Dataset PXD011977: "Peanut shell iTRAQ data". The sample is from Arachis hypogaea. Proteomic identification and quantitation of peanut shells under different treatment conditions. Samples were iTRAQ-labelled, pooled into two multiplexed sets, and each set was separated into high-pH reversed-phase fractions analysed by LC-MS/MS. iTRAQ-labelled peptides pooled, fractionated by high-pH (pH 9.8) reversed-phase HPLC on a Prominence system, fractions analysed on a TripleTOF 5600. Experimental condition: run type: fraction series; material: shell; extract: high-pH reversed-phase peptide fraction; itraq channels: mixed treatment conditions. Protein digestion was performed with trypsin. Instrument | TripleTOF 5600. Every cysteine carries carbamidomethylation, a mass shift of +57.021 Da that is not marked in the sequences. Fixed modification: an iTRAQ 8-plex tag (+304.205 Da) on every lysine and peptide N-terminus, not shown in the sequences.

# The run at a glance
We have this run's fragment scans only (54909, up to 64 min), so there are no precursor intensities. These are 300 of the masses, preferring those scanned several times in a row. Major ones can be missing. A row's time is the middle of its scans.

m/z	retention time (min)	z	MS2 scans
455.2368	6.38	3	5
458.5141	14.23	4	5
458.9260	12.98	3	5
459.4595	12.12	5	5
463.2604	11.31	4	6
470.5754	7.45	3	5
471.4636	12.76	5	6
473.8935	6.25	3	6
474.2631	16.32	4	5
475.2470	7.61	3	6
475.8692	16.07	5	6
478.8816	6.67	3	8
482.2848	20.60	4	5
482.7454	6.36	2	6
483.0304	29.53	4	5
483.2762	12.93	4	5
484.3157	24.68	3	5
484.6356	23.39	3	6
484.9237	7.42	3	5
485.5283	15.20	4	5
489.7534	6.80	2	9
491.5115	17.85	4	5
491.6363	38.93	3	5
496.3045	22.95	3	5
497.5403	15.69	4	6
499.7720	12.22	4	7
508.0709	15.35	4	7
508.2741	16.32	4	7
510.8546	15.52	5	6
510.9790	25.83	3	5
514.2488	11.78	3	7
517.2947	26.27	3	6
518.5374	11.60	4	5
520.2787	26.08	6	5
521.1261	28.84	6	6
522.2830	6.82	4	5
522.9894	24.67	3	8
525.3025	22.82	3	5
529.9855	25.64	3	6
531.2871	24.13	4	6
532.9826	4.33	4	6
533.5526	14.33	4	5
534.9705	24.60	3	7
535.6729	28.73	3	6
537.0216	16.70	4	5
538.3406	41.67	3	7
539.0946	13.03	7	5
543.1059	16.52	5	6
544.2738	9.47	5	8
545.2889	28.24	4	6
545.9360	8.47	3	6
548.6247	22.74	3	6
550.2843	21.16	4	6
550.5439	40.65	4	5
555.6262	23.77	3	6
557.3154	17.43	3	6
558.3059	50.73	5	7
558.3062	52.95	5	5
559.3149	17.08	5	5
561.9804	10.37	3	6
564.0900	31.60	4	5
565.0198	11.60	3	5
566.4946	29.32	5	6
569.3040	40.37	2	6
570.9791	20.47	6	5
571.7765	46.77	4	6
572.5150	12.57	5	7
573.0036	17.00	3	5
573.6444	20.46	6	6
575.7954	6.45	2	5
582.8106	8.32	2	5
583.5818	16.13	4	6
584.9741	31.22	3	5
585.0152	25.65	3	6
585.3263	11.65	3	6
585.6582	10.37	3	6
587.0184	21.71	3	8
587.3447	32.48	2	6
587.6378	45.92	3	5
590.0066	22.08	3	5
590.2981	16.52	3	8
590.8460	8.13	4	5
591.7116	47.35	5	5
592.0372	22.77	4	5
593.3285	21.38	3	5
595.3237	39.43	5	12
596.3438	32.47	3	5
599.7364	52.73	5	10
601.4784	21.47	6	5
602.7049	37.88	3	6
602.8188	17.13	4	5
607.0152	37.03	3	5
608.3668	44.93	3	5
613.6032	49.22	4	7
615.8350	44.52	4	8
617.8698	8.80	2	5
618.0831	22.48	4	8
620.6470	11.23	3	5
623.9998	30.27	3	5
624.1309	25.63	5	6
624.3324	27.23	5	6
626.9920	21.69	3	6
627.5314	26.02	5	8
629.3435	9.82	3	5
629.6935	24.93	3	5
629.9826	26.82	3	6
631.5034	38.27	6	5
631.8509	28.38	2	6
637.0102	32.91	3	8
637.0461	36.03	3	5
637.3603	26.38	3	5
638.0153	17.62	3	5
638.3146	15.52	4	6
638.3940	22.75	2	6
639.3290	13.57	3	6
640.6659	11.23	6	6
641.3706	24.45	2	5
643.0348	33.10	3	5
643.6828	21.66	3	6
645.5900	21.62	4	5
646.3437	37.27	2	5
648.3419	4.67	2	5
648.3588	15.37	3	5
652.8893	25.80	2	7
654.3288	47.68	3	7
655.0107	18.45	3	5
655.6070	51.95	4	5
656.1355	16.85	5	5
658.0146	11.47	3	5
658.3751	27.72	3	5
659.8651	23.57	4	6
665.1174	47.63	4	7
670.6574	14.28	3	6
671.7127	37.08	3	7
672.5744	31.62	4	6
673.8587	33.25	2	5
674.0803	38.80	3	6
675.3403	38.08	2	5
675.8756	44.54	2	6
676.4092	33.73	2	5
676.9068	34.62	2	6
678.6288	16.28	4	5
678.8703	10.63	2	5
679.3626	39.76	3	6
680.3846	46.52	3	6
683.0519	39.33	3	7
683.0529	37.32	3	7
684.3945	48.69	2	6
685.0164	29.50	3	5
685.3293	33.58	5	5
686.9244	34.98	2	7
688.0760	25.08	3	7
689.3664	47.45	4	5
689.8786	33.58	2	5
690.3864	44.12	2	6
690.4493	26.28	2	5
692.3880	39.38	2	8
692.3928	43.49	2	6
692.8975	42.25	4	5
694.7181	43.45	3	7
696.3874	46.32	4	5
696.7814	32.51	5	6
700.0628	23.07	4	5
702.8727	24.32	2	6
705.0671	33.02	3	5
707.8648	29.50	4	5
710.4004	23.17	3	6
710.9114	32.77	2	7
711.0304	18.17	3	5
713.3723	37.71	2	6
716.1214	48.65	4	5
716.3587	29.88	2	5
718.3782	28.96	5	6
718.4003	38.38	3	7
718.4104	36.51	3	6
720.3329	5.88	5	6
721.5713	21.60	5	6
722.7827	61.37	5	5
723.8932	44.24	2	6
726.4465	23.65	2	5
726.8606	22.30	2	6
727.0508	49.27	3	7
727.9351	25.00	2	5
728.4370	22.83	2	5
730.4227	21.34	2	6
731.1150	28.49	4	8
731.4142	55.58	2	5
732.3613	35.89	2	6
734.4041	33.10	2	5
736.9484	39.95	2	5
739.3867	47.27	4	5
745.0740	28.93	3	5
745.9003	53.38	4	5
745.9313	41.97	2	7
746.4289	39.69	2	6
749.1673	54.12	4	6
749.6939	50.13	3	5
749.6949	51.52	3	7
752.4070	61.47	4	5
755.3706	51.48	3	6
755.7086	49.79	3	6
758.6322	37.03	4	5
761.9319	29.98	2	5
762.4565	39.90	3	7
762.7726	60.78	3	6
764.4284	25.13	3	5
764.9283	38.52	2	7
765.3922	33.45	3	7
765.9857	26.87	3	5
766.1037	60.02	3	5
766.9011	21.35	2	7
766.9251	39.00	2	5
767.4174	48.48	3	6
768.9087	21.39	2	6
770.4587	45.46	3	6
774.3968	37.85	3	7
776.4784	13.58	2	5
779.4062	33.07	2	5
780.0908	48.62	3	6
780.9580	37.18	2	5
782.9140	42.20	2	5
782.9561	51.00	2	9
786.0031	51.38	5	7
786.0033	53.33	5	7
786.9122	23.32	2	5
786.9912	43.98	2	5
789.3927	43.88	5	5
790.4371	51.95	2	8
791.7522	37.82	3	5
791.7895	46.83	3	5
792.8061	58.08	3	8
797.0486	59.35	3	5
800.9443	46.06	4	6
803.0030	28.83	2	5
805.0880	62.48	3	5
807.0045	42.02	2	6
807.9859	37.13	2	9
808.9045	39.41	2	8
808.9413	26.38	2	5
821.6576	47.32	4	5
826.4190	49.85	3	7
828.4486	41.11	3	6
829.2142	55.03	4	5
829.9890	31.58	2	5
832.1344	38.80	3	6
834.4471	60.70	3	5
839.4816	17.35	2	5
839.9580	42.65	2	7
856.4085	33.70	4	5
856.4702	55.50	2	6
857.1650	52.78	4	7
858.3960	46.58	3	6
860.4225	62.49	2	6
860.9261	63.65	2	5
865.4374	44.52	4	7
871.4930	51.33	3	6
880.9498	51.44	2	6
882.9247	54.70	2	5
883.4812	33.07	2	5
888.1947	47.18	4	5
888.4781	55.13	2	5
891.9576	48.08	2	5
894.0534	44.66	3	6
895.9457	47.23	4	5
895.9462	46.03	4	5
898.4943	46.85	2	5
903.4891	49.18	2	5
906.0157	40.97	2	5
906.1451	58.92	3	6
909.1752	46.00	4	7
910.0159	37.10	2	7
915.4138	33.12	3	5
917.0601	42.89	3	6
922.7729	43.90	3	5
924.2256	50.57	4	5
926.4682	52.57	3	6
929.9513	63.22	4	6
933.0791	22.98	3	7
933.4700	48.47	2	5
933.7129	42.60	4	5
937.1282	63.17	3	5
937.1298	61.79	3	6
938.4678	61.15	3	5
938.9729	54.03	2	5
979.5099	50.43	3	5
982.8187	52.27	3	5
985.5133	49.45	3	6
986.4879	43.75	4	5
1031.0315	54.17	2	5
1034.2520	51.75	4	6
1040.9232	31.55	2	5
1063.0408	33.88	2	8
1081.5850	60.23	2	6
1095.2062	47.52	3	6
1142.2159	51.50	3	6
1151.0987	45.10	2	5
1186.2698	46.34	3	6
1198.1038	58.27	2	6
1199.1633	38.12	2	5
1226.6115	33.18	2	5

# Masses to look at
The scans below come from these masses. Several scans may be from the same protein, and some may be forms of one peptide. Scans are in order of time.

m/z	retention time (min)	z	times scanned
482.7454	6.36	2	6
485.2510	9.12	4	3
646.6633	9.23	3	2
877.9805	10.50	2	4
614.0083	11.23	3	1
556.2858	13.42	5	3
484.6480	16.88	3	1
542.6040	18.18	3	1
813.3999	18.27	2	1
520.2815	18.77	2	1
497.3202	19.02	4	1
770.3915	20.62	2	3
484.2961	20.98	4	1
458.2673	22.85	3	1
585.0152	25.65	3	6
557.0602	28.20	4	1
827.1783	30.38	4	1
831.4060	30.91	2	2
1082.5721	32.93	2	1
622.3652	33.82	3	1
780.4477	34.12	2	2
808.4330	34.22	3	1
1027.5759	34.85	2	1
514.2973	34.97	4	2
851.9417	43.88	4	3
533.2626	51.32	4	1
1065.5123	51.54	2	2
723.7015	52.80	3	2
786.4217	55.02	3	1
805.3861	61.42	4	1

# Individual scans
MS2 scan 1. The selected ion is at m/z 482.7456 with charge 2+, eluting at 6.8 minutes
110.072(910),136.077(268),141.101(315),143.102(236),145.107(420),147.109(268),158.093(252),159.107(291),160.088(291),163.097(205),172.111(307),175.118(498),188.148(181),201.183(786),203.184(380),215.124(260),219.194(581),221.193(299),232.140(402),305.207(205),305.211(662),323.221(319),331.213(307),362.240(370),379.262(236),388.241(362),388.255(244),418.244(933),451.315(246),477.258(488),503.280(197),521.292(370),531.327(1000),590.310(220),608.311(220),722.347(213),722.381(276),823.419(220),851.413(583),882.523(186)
Call: no confident match

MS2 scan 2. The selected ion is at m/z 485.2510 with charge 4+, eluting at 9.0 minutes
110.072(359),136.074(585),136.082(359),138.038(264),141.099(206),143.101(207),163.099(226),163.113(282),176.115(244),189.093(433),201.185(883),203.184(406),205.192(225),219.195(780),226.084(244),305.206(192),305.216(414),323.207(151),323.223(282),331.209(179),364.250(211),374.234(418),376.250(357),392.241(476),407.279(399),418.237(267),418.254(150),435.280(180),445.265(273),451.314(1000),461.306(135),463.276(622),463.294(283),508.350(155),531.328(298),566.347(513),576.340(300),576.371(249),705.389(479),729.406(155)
Call: SAIENSTSDYDK
Probability correct: 0.99
From: Chaperonin CPN60-2 (Ahy_B09g098392, A0A444XRR7)
Fragment assignments: Imm-Y 136.074, a1 364.250, b1 392.241, a2 435.280, b2-H2O 445.265, y1 451.314, b2 463.276, y2 566.347, b3 576.371, y3 729.406

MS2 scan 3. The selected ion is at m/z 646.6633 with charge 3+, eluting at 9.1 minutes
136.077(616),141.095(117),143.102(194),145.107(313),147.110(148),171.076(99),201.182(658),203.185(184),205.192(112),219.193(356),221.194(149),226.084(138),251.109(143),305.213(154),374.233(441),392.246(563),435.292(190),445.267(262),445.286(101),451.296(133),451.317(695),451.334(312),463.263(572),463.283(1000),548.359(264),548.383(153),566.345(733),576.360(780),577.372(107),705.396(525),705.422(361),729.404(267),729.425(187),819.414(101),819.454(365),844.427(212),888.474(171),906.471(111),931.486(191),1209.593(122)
The same neutral mass as scan 2, in a different charge state and at about the same time. The peaks in common include that scan's b1, b2, b3, y1, y2 and y3.
Call: SAIENSTSDYDK
Probability correct: 0.99
From: Chaperonin CPN60-2 (Ahy_B09g098392, A0A444XRR7)
Fragment assignments: Imm-Y 136.077, tag ion 305.213, b1 392.246, a2 435.292, b2-H2O 445.267, y1 451.317, b2 463.283, y2 566.345, b3 576.360, b4 705.396, y3 729.404, b5 819.454, y4 844.427, b6-H2O 888.474, b6 906.471, b9 1209.593

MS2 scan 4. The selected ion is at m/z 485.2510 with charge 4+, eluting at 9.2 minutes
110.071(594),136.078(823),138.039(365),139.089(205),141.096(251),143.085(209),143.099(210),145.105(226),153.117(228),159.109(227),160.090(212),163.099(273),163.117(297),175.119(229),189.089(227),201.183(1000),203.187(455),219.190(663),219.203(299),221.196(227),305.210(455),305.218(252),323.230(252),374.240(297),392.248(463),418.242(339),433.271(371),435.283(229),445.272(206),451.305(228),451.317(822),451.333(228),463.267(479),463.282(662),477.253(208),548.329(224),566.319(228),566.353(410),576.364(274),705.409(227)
Same precursor as scan 2 and at about the same time. Recurring here: that scan's b1, b2, b3, y1 and y2.
Call: SAIENSTSDYDK
Probability correct: 0.99
From: Chaperonin CPN60-2 (Ahy_B09g098392, A0A444XRR7)
Fragment assignments: Imm-Y 136.078, b1 392.248, a2 435.283, b2-H2O 445.272, y1 451.317, b2 463.282, y2-H2O 548.329, y2 566.353, b3 576.364, b4 705.409

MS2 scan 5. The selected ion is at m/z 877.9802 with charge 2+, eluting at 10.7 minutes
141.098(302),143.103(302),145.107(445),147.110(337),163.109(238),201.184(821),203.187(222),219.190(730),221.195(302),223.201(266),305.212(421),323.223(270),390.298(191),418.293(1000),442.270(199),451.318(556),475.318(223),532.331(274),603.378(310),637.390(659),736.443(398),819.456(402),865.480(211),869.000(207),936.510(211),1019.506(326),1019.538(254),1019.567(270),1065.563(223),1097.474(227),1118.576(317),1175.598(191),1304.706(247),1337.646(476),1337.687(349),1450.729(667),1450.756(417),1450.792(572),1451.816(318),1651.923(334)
Call: IGGASEAEVGEK
Probability correct: 0.99
From: Chaperonin CPN60-2 (Ahy_B09g098392, A0A444XRR7)
Fragment assignments: tag ion 305.212, a1 390.298, b1 418.293, y1 451.318, b2 475.318, b3 532.331, b4 603.378, y3 637.390, y4 736.443, b6 819.456, y5 865.480, parent-H2O^2 869.000, b8 1019.538, y7 1065.563, b10 1175.598, y11 1337.687

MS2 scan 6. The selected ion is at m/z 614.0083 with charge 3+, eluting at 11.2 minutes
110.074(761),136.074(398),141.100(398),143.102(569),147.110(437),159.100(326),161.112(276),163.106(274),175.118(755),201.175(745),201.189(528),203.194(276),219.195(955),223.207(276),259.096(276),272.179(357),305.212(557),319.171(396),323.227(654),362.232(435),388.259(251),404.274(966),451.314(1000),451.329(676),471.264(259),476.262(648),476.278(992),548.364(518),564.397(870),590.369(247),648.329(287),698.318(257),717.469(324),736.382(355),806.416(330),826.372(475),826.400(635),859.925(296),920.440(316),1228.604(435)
Call: VEDSANQEVLK
Probability correct: 0.90
From: WEB family protein (Ahy_B03g067580, A0A445A763)
Fragment assignments: tag ion 305.212, b1 404.274, y1 451.314, y2 564.397, b5 806.416

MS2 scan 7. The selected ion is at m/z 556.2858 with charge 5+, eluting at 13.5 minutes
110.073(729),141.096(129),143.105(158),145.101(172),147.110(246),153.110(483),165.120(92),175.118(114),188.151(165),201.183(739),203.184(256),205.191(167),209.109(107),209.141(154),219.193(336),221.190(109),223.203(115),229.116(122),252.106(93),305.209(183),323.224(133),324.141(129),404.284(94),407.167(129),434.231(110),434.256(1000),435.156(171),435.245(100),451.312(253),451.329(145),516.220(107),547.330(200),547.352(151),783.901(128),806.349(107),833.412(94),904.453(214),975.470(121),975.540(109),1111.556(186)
Call: ELNQDAHVVELDERDDGSK
Probability correct: 0.90
From: Glutaredoxin domain-containing protein (Ahy_A03g014145, A0A445DXB7)
Fragment assignments: Imm-H 110.073, tag ion 305.209, b1 434.256, y1 451.312, b2 547.330, y11^2 783.901, y12^2 833.412, b5 904.453

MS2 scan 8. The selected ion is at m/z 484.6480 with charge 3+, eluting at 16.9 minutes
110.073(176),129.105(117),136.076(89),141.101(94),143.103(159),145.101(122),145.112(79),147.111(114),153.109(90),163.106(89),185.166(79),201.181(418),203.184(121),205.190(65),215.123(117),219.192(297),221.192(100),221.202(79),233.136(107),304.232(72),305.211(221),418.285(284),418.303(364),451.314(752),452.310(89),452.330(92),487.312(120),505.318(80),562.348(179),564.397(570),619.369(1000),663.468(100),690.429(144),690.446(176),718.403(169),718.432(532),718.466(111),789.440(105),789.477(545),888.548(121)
Call: LSGGVAVIK
Probability correct: 0.50
Not ruled out: LSGGVAVLK, 0.50
From: Chaperonin CPN60-2 (Ahy_B09g098392, A0A444XRR7)
Fragment assignments (best match): tag ion 305.211, b1 418.303, y1 451.314, b2-H2O 487.312, b3 562.348, y2 564.397, b4 619.369, y3 663.468, a5 690.446, b5 718.432, b6 789.477, b7 888.548

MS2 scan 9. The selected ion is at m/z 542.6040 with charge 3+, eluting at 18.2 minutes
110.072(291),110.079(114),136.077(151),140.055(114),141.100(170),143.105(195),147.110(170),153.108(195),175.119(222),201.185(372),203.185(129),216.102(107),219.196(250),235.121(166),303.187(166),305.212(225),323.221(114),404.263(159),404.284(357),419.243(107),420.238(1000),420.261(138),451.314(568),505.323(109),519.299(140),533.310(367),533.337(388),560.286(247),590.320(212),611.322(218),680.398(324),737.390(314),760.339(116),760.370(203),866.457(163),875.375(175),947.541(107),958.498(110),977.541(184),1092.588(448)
Call: DLFADAEQEQR
Probability correct: 0.99
From: Vesicle-fusing ATPase (Ahy_B03g063224, A0A444ZWR3)
Fragment assignments: y1 175.119, tag ion 305.212, b1 420.238, a2 505.323, y4 560.286, b3 680.398, y6 760.370, b5 866.457, y7 875.375

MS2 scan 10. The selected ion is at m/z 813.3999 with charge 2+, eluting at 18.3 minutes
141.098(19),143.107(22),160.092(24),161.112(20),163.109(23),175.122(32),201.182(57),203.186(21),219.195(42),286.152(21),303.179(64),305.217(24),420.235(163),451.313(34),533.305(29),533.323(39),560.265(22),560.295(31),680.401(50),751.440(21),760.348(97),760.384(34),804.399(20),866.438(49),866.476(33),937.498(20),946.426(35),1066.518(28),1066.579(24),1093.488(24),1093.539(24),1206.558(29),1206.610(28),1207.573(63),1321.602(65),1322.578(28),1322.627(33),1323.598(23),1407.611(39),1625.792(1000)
Same neutral mass as scan 9, in a different charge state and at about the same time. Shared peaks include that scan's b1, b3 and y1.
Call: DLFADAEQEQR
Probability correct: 0.99
From: Vesicle-fusing ATPase (Ahy_B03g063224, A0A444ZWR3)
Fragment assignments: y1 175.122, y2-NH3 286.152, y2 303.179, b1 420.235, b2 533.323, b3 680.401, b4 751.440, y6 760.348, parent-H2O^2 804.399, b6 937.498, y8 946.426, b7 1066.518, y9 1093.488, y10 1206.558

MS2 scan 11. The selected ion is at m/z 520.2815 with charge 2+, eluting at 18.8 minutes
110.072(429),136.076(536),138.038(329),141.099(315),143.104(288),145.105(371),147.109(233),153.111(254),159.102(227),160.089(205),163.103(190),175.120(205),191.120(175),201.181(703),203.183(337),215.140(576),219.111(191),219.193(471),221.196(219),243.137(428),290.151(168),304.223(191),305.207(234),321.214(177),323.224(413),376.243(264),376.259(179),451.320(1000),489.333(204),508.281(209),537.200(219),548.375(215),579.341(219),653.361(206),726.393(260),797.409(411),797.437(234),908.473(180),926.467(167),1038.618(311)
Call: unidentified

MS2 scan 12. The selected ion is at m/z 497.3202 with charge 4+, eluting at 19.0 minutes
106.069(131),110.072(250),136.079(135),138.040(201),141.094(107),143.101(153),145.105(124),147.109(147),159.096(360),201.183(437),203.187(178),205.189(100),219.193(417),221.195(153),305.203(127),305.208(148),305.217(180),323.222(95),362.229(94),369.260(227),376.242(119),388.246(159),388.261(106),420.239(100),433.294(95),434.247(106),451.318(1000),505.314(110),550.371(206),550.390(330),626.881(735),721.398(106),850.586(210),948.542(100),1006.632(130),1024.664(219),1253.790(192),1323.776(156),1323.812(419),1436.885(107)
Call: KISSIN[Deamidated]AIVK
Probability correct: 0.95
From: Chaperonin CPN60-2 (Ahy_B09g098392, A0A444XRR7)
Fragment assignments: b1^2 369.260, y1 451.318, y2 550.390, b6^2 626.881, b2 850.586, b4-H2O 1006.632, b4 1024.664, b7 1323.812, b8 1436.885

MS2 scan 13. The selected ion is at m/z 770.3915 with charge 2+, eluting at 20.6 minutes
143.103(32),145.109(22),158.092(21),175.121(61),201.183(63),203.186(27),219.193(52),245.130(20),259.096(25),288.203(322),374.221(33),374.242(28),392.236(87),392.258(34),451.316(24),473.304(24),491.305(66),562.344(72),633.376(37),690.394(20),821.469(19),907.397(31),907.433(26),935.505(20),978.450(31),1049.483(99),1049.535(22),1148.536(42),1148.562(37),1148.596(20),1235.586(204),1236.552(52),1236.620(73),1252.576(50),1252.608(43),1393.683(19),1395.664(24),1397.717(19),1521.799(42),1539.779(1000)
Call: SVAAGMNAMDLR
Probability correct: 0.99
From: Chaperonin CPN60-2 (Ahy_B09g098392, A0A444XRR7)
Fragment assignments: y1-NH3 158.092, y1 175.121, y2 288.203, b2-H2O 473.304, b2 491.305, b3 562.344, b4 633.376, y8 907.397, b7 935.505, y9 978.450, y10 1049.483, y11 1148.562, b10-NH3 1235.586, b10 1252.608

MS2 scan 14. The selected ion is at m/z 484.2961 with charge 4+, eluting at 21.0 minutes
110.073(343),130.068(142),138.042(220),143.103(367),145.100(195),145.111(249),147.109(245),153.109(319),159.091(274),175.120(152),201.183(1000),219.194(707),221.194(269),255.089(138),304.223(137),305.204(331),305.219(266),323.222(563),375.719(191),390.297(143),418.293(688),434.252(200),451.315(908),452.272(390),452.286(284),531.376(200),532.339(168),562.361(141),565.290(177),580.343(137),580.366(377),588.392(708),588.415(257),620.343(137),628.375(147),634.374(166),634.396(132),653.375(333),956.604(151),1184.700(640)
Call: IGGFFTRRMLK
Probability correct: 0.35
From: Transmembrane protein (Ahy_B07g088848, A0A444YFL5), if the peptide is right
Fragment assignments: a1 390.297, b1 418.293, y1 451.315, b3 532.339, y7^2 628.375

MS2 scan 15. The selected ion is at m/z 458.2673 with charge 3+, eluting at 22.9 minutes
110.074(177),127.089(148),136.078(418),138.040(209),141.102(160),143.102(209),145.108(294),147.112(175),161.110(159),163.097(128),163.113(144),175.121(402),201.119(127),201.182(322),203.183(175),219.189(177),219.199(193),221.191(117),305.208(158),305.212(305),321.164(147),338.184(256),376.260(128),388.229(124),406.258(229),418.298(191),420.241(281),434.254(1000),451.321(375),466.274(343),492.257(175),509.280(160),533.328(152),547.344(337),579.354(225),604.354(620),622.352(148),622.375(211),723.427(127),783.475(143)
Call: ELFGGGGK
Probability correct: 0.60
From: Eukaryotic translation initiation factor 3 subunit J (Ahy_B05g074405, A0A444YYT7), if the peptide is right
Fragment assignments: tag ion 305.212, a1 406.258, b1 434.254, y1 451.321, b2 547.344, y4 622.375

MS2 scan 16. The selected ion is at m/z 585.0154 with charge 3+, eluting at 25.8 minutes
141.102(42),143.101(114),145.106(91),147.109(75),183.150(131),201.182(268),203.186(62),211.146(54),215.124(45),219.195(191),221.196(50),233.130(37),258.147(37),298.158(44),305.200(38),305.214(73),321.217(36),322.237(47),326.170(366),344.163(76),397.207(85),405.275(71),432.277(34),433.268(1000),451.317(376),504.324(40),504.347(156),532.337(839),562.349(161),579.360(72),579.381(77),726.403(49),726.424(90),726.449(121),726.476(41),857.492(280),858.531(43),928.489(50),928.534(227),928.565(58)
Call: QVPIDAVFQK
Probability correct: 0.99
From: 60S ribosomal protein (Ahy_B09g099332, A0A444XTM3)
Fragment assignments: tag ion 305.214, internal PID 326.170, internal PIDA 397.207, a1 405.275, b1 433.268, y1 451.317, a2 504.347, b2 532.337, y2-NH3 562.349, y2 579.381, y3 726.449, b5 857.492, b6 928.534

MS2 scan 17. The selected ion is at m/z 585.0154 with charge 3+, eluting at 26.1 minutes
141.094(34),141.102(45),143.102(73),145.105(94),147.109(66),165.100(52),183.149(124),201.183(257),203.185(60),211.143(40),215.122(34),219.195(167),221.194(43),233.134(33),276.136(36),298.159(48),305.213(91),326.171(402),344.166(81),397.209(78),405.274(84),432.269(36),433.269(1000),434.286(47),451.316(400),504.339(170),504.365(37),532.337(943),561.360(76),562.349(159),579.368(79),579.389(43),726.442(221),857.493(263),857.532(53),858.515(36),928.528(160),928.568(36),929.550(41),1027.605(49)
Same precursor as scan 16 and at about the same time. Recurring here: scan 16's b1, b2, b5, b6, y1, y2 and y3.
Call: QVPIDAVFQK
Probability correct: 0.99
From: 60S ribosomal protein (Ahy_B09g099332, A0A444XTM3)
Fragment assignments: internal PI-CO 183.149, internal PI 211.143, tag ion 305.213, internal PID 326.171, internal PIDA 397.209, a1 405.274, b1 433.269, y1-NH3 434.286, y1 451.316, a2 504.339, b2 532.337, y2-H2O 561.360, y2-NH3 562.349, y2 579.368, y3 726.442, b5 857.493, b6 928.528, b7 1027.605

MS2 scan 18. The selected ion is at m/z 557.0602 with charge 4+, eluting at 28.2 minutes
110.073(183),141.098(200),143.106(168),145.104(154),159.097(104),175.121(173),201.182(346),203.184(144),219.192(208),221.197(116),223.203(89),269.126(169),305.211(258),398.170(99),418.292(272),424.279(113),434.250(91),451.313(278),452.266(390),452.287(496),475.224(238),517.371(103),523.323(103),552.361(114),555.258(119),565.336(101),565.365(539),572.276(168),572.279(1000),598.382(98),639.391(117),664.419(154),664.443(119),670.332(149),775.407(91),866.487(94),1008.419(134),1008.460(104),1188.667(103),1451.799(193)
Call: IVSAETMIGLHESTK picked at isotope +1
Probability correct: 0.99
From: Vesicle-fusing ATPase (Ahy_B03g063224, A0A444ZWR3)
Fragment assignments: Imm-H 110.073, tag ion 305.211, b1 418.292, y1 451.313, y2 552.361, y3 639.391, y11^2 775.407, y8 1188.667

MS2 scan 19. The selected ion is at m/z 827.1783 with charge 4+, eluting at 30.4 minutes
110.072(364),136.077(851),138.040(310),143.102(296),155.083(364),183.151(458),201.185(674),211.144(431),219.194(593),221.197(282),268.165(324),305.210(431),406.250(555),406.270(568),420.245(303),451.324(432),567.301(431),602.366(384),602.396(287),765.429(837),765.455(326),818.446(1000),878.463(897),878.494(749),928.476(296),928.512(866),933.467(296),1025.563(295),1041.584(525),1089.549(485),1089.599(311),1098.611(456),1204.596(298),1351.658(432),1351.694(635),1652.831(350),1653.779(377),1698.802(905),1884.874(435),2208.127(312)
Call: TPVYYIGPLIADPSDQQHQPGGESK
Probability correct: 0.90
From: Glycosyltransferase (DS421_19g635310, A0A6B9V2A3)
Fragment assignments: Imm-H 110.072, Imm-Y 136.077, internal IGP 268.165, y1 451.324, b4 765.455, y6 878.494, b5 928.512, b6 1041.584, b7 1098.611, y13 1698.802, y15 1884.874, y18 2208.127

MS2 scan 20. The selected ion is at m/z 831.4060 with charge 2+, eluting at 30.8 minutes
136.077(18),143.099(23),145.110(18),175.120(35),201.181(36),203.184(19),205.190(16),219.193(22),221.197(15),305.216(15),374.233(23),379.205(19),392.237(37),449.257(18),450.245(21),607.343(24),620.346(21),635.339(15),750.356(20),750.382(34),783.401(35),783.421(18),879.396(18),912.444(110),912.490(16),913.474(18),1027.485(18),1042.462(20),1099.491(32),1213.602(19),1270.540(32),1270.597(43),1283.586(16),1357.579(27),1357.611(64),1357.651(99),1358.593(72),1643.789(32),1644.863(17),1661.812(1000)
Call: SGWDEYGIAFGR
Probability correct: 0.99
From: Pectate lyase superfamily protein domain-containing protein (Ahy_B06g080799, A0A444YJ72)
Fragment assignments: Imm-Y 136.077, y1 175.120, y3 379.205, b1 392.237, b2 449.257, y4 450.245, a3 607.343, y6 620.346, b3 635.339, b4 750.382, y7 783.421, b5 879.396, y8 912.444, y9 1027.485, b6 1042.462, b7 1099.491, y11 1270.597, b9 1283.586, parent 1661.812

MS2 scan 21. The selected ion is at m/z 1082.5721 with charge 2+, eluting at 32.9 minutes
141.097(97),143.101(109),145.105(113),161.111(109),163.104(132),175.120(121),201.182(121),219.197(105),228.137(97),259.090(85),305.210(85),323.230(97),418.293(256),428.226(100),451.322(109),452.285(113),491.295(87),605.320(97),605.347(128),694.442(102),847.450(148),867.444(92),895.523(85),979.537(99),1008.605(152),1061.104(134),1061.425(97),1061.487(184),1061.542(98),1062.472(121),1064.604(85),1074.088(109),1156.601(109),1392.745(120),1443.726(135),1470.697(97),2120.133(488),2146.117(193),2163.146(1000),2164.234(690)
Call: IYISNLPPDVTTEELR
Probability correct: 0.90
From: Transcription initiation factor TFIID subunit 15b (Ahy_B01g051716, A0A445AMM9)
Fragment assignments: y1 175.120, b1 418.293, b3 694.442, y7 847.450, b5 895.523, b6 1008.605, parent-NH3^2 1074.088, y10 1156.601

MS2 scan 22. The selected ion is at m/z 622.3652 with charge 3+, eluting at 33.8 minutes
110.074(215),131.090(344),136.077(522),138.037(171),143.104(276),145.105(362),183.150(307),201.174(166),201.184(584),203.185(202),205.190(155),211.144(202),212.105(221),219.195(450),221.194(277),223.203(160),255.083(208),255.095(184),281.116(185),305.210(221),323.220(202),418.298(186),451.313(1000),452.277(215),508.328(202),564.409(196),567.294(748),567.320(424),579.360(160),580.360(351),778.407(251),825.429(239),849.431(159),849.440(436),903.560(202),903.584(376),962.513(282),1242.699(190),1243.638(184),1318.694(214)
Call: FDPNALPLIEK
Probability correct: 0.90
From: Pectate lyase superfamily protein domain-containing protein (Ahy_B06g080799, A0A444YJ72)
Fragment assignments: tag ion 305.210, y1 451.313, b1 452.277, y2 580.360, b4 778.407, b5 849.440, y5 903.584, b6 962.513

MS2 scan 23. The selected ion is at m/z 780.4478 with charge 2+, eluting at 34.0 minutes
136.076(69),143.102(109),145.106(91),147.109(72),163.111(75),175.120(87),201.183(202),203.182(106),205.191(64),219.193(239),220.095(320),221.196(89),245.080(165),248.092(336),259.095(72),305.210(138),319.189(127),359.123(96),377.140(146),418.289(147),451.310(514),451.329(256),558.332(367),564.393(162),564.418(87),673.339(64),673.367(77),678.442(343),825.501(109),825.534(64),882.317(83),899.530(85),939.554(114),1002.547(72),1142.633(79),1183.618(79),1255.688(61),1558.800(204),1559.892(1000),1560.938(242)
Call: IQDILN[Deamidated]NIVGR
Probability correct: 0.70
From: Glutaredoxin domain-containing protein (Ahy_A03g014145, A0A445DXB7), if the peptide is right
Fragment assignments: y1 175.120, b1 418.289, y5 558.332, y6 673.367, y8 899.530, y10 1142.633

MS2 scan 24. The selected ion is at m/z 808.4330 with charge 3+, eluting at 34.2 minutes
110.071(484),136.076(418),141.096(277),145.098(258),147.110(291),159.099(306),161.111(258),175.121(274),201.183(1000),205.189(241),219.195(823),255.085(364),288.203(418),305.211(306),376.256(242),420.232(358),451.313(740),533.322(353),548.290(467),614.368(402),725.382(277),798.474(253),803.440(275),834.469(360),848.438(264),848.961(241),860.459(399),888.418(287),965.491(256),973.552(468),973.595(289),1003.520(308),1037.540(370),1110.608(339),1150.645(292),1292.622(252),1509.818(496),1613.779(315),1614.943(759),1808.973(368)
Call: GIGVDNLHYLN[Deamidated]DGLWK
Probability correct: 0.70
From: PUA domain-containing protein (Ahy_A07g034161, A0A445CB39), if the peptide is right
Fragment assignments: Imm-H 110.071, Imm-Y 136.076, tag ion 305.211, y1 451.313, b7 973.552, y6 1037.540, b8 1110.608

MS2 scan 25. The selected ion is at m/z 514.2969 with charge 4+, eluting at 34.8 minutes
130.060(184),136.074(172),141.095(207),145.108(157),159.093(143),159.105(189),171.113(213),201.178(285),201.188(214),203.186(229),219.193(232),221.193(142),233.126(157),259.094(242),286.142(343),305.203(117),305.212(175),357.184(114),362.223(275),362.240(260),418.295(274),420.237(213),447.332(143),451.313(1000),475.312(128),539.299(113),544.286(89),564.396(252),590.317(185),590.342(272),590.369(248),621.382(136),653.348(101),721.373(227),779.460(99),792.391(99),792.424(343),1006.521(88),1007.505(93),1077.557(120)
Call: GIN[Deamidated]MAVDAVVTNLK
Probability correct: 0.99
From: Chaperonin CPN60-2 (Ahy_B09g098392, A0A444XRR7)
Fragment assignments: tag ion 305.212, b1 362.240, a2 447.332, y1 451.313, b2 475.312, y2 564.396, b3 590.342, b4 721.373, b5 792.424, b7 1006.521, b8 1077.557

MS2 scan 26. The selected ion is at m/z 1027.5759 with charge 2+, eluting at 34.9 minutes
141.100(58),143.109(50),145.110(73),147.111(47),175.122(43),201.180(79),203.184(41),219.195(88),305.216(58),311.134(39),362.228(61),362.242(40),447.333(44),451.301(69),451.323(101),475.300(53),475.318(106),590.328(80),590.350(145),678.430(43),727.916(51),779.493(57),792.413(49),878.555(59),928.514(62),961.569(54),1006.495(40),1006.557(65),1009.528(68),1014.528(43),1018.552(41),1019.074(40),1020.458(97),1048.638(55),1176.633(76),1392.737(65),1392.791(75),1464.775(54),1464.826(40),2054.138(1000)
The same neutral mass as scan 25, at another charge and at about the same time. Shared peaks include scan 25's b2, b3, b5 and y1.
Call: GIN[Deamidated]MAVDAVVTNLK
Probability correct: 0.99
From: Chaperonin CPN60-2 (Ahy_B09g098392, A0A444XRR7)
Fragment assignments: b1 362.228, y1 451.323, b2 475.318, b3 590.350, y4 779.493, b5 792.413, y5 878.555, parent-NH3^2 1019.074, b9 1176.633, y11 1464.826

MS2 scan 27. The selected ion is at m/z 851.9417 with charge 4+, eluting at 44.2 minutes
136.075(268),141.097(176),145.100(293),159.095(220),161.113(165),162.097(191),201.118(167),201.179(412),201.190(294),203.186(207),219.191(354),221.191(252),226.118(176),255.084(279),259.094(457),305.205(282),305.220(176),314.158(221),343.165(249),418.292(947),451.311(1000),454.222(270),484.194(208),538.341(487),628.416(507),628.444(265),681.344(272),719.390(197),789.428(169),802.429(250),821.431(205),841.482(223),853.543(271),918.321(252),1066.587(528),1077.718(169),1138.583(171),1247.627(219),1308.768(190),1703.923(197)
Call: LPLPQVENLPEGAESTMDIPSNMVSK
Probability correct: 0.90
From: Glycosyltransferase (Ahy_B10g101298, A0A444WZ78)
Fragment assignments: b1 418.292, y1 451.311, internal PQVE 454.222, y2 538.341, b3 628.444, b5 853.543, y7 1066.587, b9 1308.768

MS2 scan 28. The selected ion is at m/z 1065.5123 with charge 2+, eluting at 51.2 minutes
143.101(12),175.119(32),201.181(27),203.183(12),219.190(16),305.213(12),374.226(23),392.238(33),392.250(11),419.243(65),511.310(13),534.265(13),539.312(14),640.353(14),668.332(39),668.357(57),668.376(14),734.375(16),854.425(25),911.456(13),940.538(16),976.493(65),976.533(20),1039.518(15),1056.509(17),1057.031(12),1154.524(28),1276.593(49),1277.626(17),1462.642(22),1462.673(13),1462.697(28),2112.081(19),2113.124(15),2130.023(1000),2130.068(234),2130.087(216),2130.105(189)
Call: SFEWGQDIESLDMLR
Probability correct: 0.99
From: Stress-response A/B barrel domain-containing protein (Ahy_A08g039458, A0A444Y7G3)
Fragment assignments: y1 175.119, tag ion 305.213, b1 392.250, y3 419.243, a2 511.310, y4 534.265, b2 539.312, a3 640.353, b3 668.357, y6 734.375, b4 854.425, b5 911.456, b6 1039.518, parent-H2O^2 1056.509, parent-NH3^2 1057.031, b7 1154.524, y12 1462.697

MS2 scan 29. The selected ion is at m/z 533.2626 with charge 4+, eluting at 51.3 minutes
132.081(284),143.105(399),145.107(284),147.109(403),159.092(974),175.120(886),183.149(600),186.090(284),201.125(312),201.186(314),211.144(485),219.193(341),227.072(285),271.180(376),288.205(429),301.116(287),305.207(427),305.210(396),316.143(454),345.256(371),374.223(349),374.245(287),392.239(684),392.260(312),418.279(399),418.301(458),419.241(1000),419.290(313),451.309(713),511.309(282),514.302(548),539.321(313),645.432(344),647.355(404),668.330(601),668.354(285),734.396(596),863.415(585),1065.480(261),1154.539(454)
Same neutral mass as scan 28, at another charge and at about the same time. The peaks in common include scan 28's b2, b3, b7, y1 and y3.
Call: SFEWGQDIESLDMLR
Probability correct: 0.99
From: Stress-response A/B barrel domain-containing protein (Ahy_A08g039458, A0A444Y7G3)
Fragment assignments: Imm-W 159.092, y1 175.120, internal SL 201.125, y2-NH3 271.180, y2 288.205, internal GQD 301.116, tag ion 305.210, b1 392.239, y3 419.241, a2 511.309, b2 539.321, y5 647.355, b3 668.354, y6 734.396, y7 863.415, b7 1154.539

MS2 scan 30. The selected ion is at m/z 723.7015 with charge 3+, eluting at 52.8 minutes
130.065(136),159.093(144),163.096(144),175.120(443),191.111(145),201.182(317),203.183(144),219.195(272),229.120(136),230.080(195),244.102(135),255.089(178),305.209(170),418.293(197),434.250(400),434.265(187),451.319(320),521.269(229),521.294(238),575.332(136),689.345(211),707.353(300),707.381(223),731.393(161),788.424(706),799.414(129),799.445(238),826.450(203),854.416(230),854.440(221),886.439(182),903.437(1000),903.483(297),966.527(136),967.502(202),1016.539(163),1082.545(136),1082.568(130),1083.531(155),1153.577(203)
Call: ESWFLDALN[Deamidated]GGVSALER
Probability correct: 0.99
From: PB1 domain-containing protein (Ahy_A02g005807, A0A445E7Z6)
Fragment assignments: Imm-W 159.093, y1 175.120, tag ion 305.209, b1 434.250, b2 521.294, b3-H2O 689.345, b3 707.353, y7 731.393, y8 788.424, b4 854.440, y9-NH3 886.439, y9 903.437, b5 967.502, y10 1016.539, b6 1082.545, b7 1153.577

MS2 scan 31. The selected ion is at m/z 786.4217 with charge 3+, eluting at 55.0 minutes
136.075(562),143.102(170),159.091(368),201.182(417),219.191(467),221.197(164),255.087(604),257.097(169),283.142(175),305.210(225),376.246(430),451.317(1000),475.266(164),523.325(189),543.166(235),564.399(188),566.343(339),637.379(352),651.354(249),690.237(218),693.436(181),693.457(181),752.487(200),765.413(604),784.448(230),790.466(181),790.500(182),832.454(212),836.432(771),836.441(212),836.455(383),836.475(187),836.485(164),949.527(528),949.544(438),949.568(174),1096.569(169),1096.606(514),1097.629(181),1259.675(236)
Call: AFQNAIFYLNSFADK
Probability correct: 0.99
From: Pectate lyase superfamily protein domain-containing protein (Ahy_B06g080799, A0A444YJ72)
Fragment assignments: Imm-Y 136.075, tag ion 305.210, b1 376.246, y1 451.317, y2 566.343, y3 637.379, b4 765.413, y4 784.448, b5 836.455, b6 949.544, b7 1096.606, b8 1259.675

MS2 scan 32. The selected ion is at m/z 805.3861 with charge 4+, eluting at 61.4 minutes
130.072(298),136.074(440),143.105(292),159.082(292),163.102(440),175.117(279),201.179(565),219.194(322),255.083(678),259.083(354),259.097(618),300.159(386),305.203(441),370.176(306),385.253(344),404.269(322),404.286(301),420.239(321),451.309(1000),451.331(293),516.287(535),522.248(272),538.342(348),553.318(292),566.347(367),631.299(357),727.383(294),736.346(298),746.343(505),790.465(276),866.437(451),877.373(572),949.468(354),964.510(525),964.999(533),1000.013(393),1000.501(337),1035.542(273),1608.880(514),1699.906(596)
Call: VLEQLNVFAHEDIDAAAEAMN[Deamidated]DMPIR picked at isotope +1
Probability correct: 0.30
Not ruled out: VLEQLN[Deamidated]VFAHEDIDAAAEAMN[Deamidated]DMPIR, 0.20
From: Vesicle-fusing ATPase (Ahy_B03g063224, A0A444ZWR3), if the peptide is right
Fragment assignments (best match): y1 175.117, y3 385.253, b1 404.286, y4 516.287, y6 746.343, y7 877.373, b14^2 964.510, b15^2 1000.013, b16^2 1035.542, b12 1699.906

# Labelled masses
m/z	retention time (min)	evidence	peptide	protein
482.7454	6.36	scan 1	unlabelled	-
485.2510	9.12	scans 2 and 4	SAIENSTSDYDK	Chaperonin CPN60-2 (A0A444XRR7)
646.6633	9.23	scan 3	SAIENSTSDYDK	Chaperonin CPN60-2 (A0A444XRR7)
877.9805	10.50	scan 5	IGGASEAEVGEK	Chaperonin CPN60-2 (A0A444XRR7)
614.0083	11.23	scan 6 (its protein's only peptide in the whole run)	VEDSANQEVLK	WEB family protein (A0A445A763) (rests on one peptide)
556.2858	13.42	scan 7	ELNQDAHVVELDERDDGSK	Glutaredoxin domain-containing protein (A0A445DXB7)
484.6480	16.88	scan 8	LSGGVAVIK (I or L uncertain)	Chaperonin CPN60-2 (A0A444XRR7)
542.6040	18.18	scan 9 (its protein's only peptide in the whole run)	DLFADAEQEQR	Vesicle-fusing ATPase (A0A444ZWR3) (rests on one peptide)
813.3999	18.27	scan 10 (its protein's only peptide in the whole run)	DLFADAEQEQR	Vesicle-fusing ATPase (A0A444ZWR3) (rests on one peptide)
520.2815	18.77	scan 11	unlabelled	-
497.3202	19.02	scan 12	KISSIN[Deamidated]AIVK	Chaperonin CPN60-2 (A0A444XRR7)
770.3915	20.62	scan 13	SVAAGMNAMDLR	Chaperonin CPN60-2 (A0A444XRR7)
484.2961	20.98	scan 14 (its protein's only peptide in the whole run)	IGGFFTRRMLK (only a guess)	Transmembrane protein (A0A444YFL5), if the peptide is right (rests on one peptide)
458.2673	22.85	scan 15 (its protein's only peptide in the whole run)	ELFGGGGK (uncertain)	Eukaryotic translation initiation factor 3 subunit J (A0A444YYT7), if the peptide is right (rests on one peptide)
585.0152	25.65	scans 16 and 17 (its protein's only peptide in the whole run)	QVPIDAVFQK	60S ribosomal protein (A0A444XTM3) (rests on one peptide)
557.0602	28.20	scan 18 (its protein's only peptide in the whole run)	IVSAETMIGLHESTK picked at isotope +1	Vesicle-fusing ATPase (A0A444ZWR3) (rests on one peptide)
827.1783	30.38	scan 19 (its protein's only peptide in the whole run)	TPVYYIGPLIADPSDQQHQPGGESK	Glycosyltransferase (A0A6B9V2A3) (rests on one peptide)
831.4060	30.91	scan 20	SGWDEYGIAFGR	Pectate lyase superfamily protein domain-containing protein (A0A444YJ72)
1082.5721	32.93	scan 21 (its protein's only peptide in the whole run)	IYISNLPPDVTTEELR	Transcription initiation factor TFIID subunit 15b (A0A445AMM9) (rests on one peptide)
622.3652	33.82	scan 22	FDPNALPLIEK	Pectate lyase superfamily protein domain-containing protein (A0A444YJ72)
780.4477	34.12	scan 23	IQDILN[Deamidated]NIVGR (uncertain)	Glutaredoxin domain-containing protein (A0A445DXB7), if the peptide is right
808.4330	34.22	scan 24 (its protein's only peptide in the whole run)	GIGVDNLHYLN[Deamidated]DGLWK (uncertain)	PUA domain-containing protein (A0A445CB39), if the peptide is right (rests on one peptide)
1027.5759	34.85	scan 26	GIN[Deamidated]MAVDAVVTNLK	Chaperonin CPN60-2 (A0A444XRR7)
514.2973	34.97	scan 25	GIN[Deamidated]MAVDAVVTNLK	Chaperonin CPN60-2 (A0A444XRR7)
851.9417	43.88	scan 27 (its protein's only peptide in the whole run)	LPLPQVENLPEGAESTMDIPSNMVSK	Glycosyltransferase (A0A444WZ78) (rests on one peptide)
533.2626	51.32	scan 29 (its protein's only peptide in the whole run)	SFEWGQDIESLDMLR	Stress-response A/B barrel domain-containing protein (A0A444Y7G3) (rests on one peptide)
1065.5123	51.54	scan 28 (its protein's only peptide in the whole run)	SFEWGQDIESLDMLR	Stress-response A/B barrel domain-containing protein (A0A444Y7G3) (rests on one peptide)
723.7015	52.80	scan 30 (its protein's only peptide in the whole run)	ESWFLDALN[Deamidated]GGVSALER	PB1 domain-containing protein (A0A445E7Z6) (rests on one peptide)
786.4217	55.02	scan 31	AFQNAIFYLNSFADK	Pectate lyase superfamily protein domain-containing protein (A0A444YJ72)
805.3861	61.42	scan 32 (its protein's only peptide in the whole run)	VLEQLNVFAHEDIDAAAEAMN[Deamidated]DMPIR picked at isotope +1 (only a guess)	Vesicle-fusing ATPase (A0A444ZWR3), if the peptide is right (rests on one peptide)

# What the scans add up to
- Scans 2, 3, 4, 5, 8, 12, 13, 25 and 26: 6 peptides of Chaperonin CPN60-2 (Ahy_B09g098392, A0A444XRR7). These scans cover residues 137-148, 150-163, 257-266, 382-393 and 403-423 of its 580 residues.
- Scans 9, 10 and 18: 2 peptides of Vesicle-fusing ATPase (Ahy_B03g063224, A0A444ZWR3). These scans cover residues 310-320 and 570-584 of its 748 residues. Scan 32 may belong here too.
- Scans 20, 22 and 31: 3 peptides of Pectate lyase superfamily protein domain-containing protein (Ahy_B06g080799, A0A444YJ72). These scans cover residues 152-166, 349-360 and 450-460 of its 560 residues.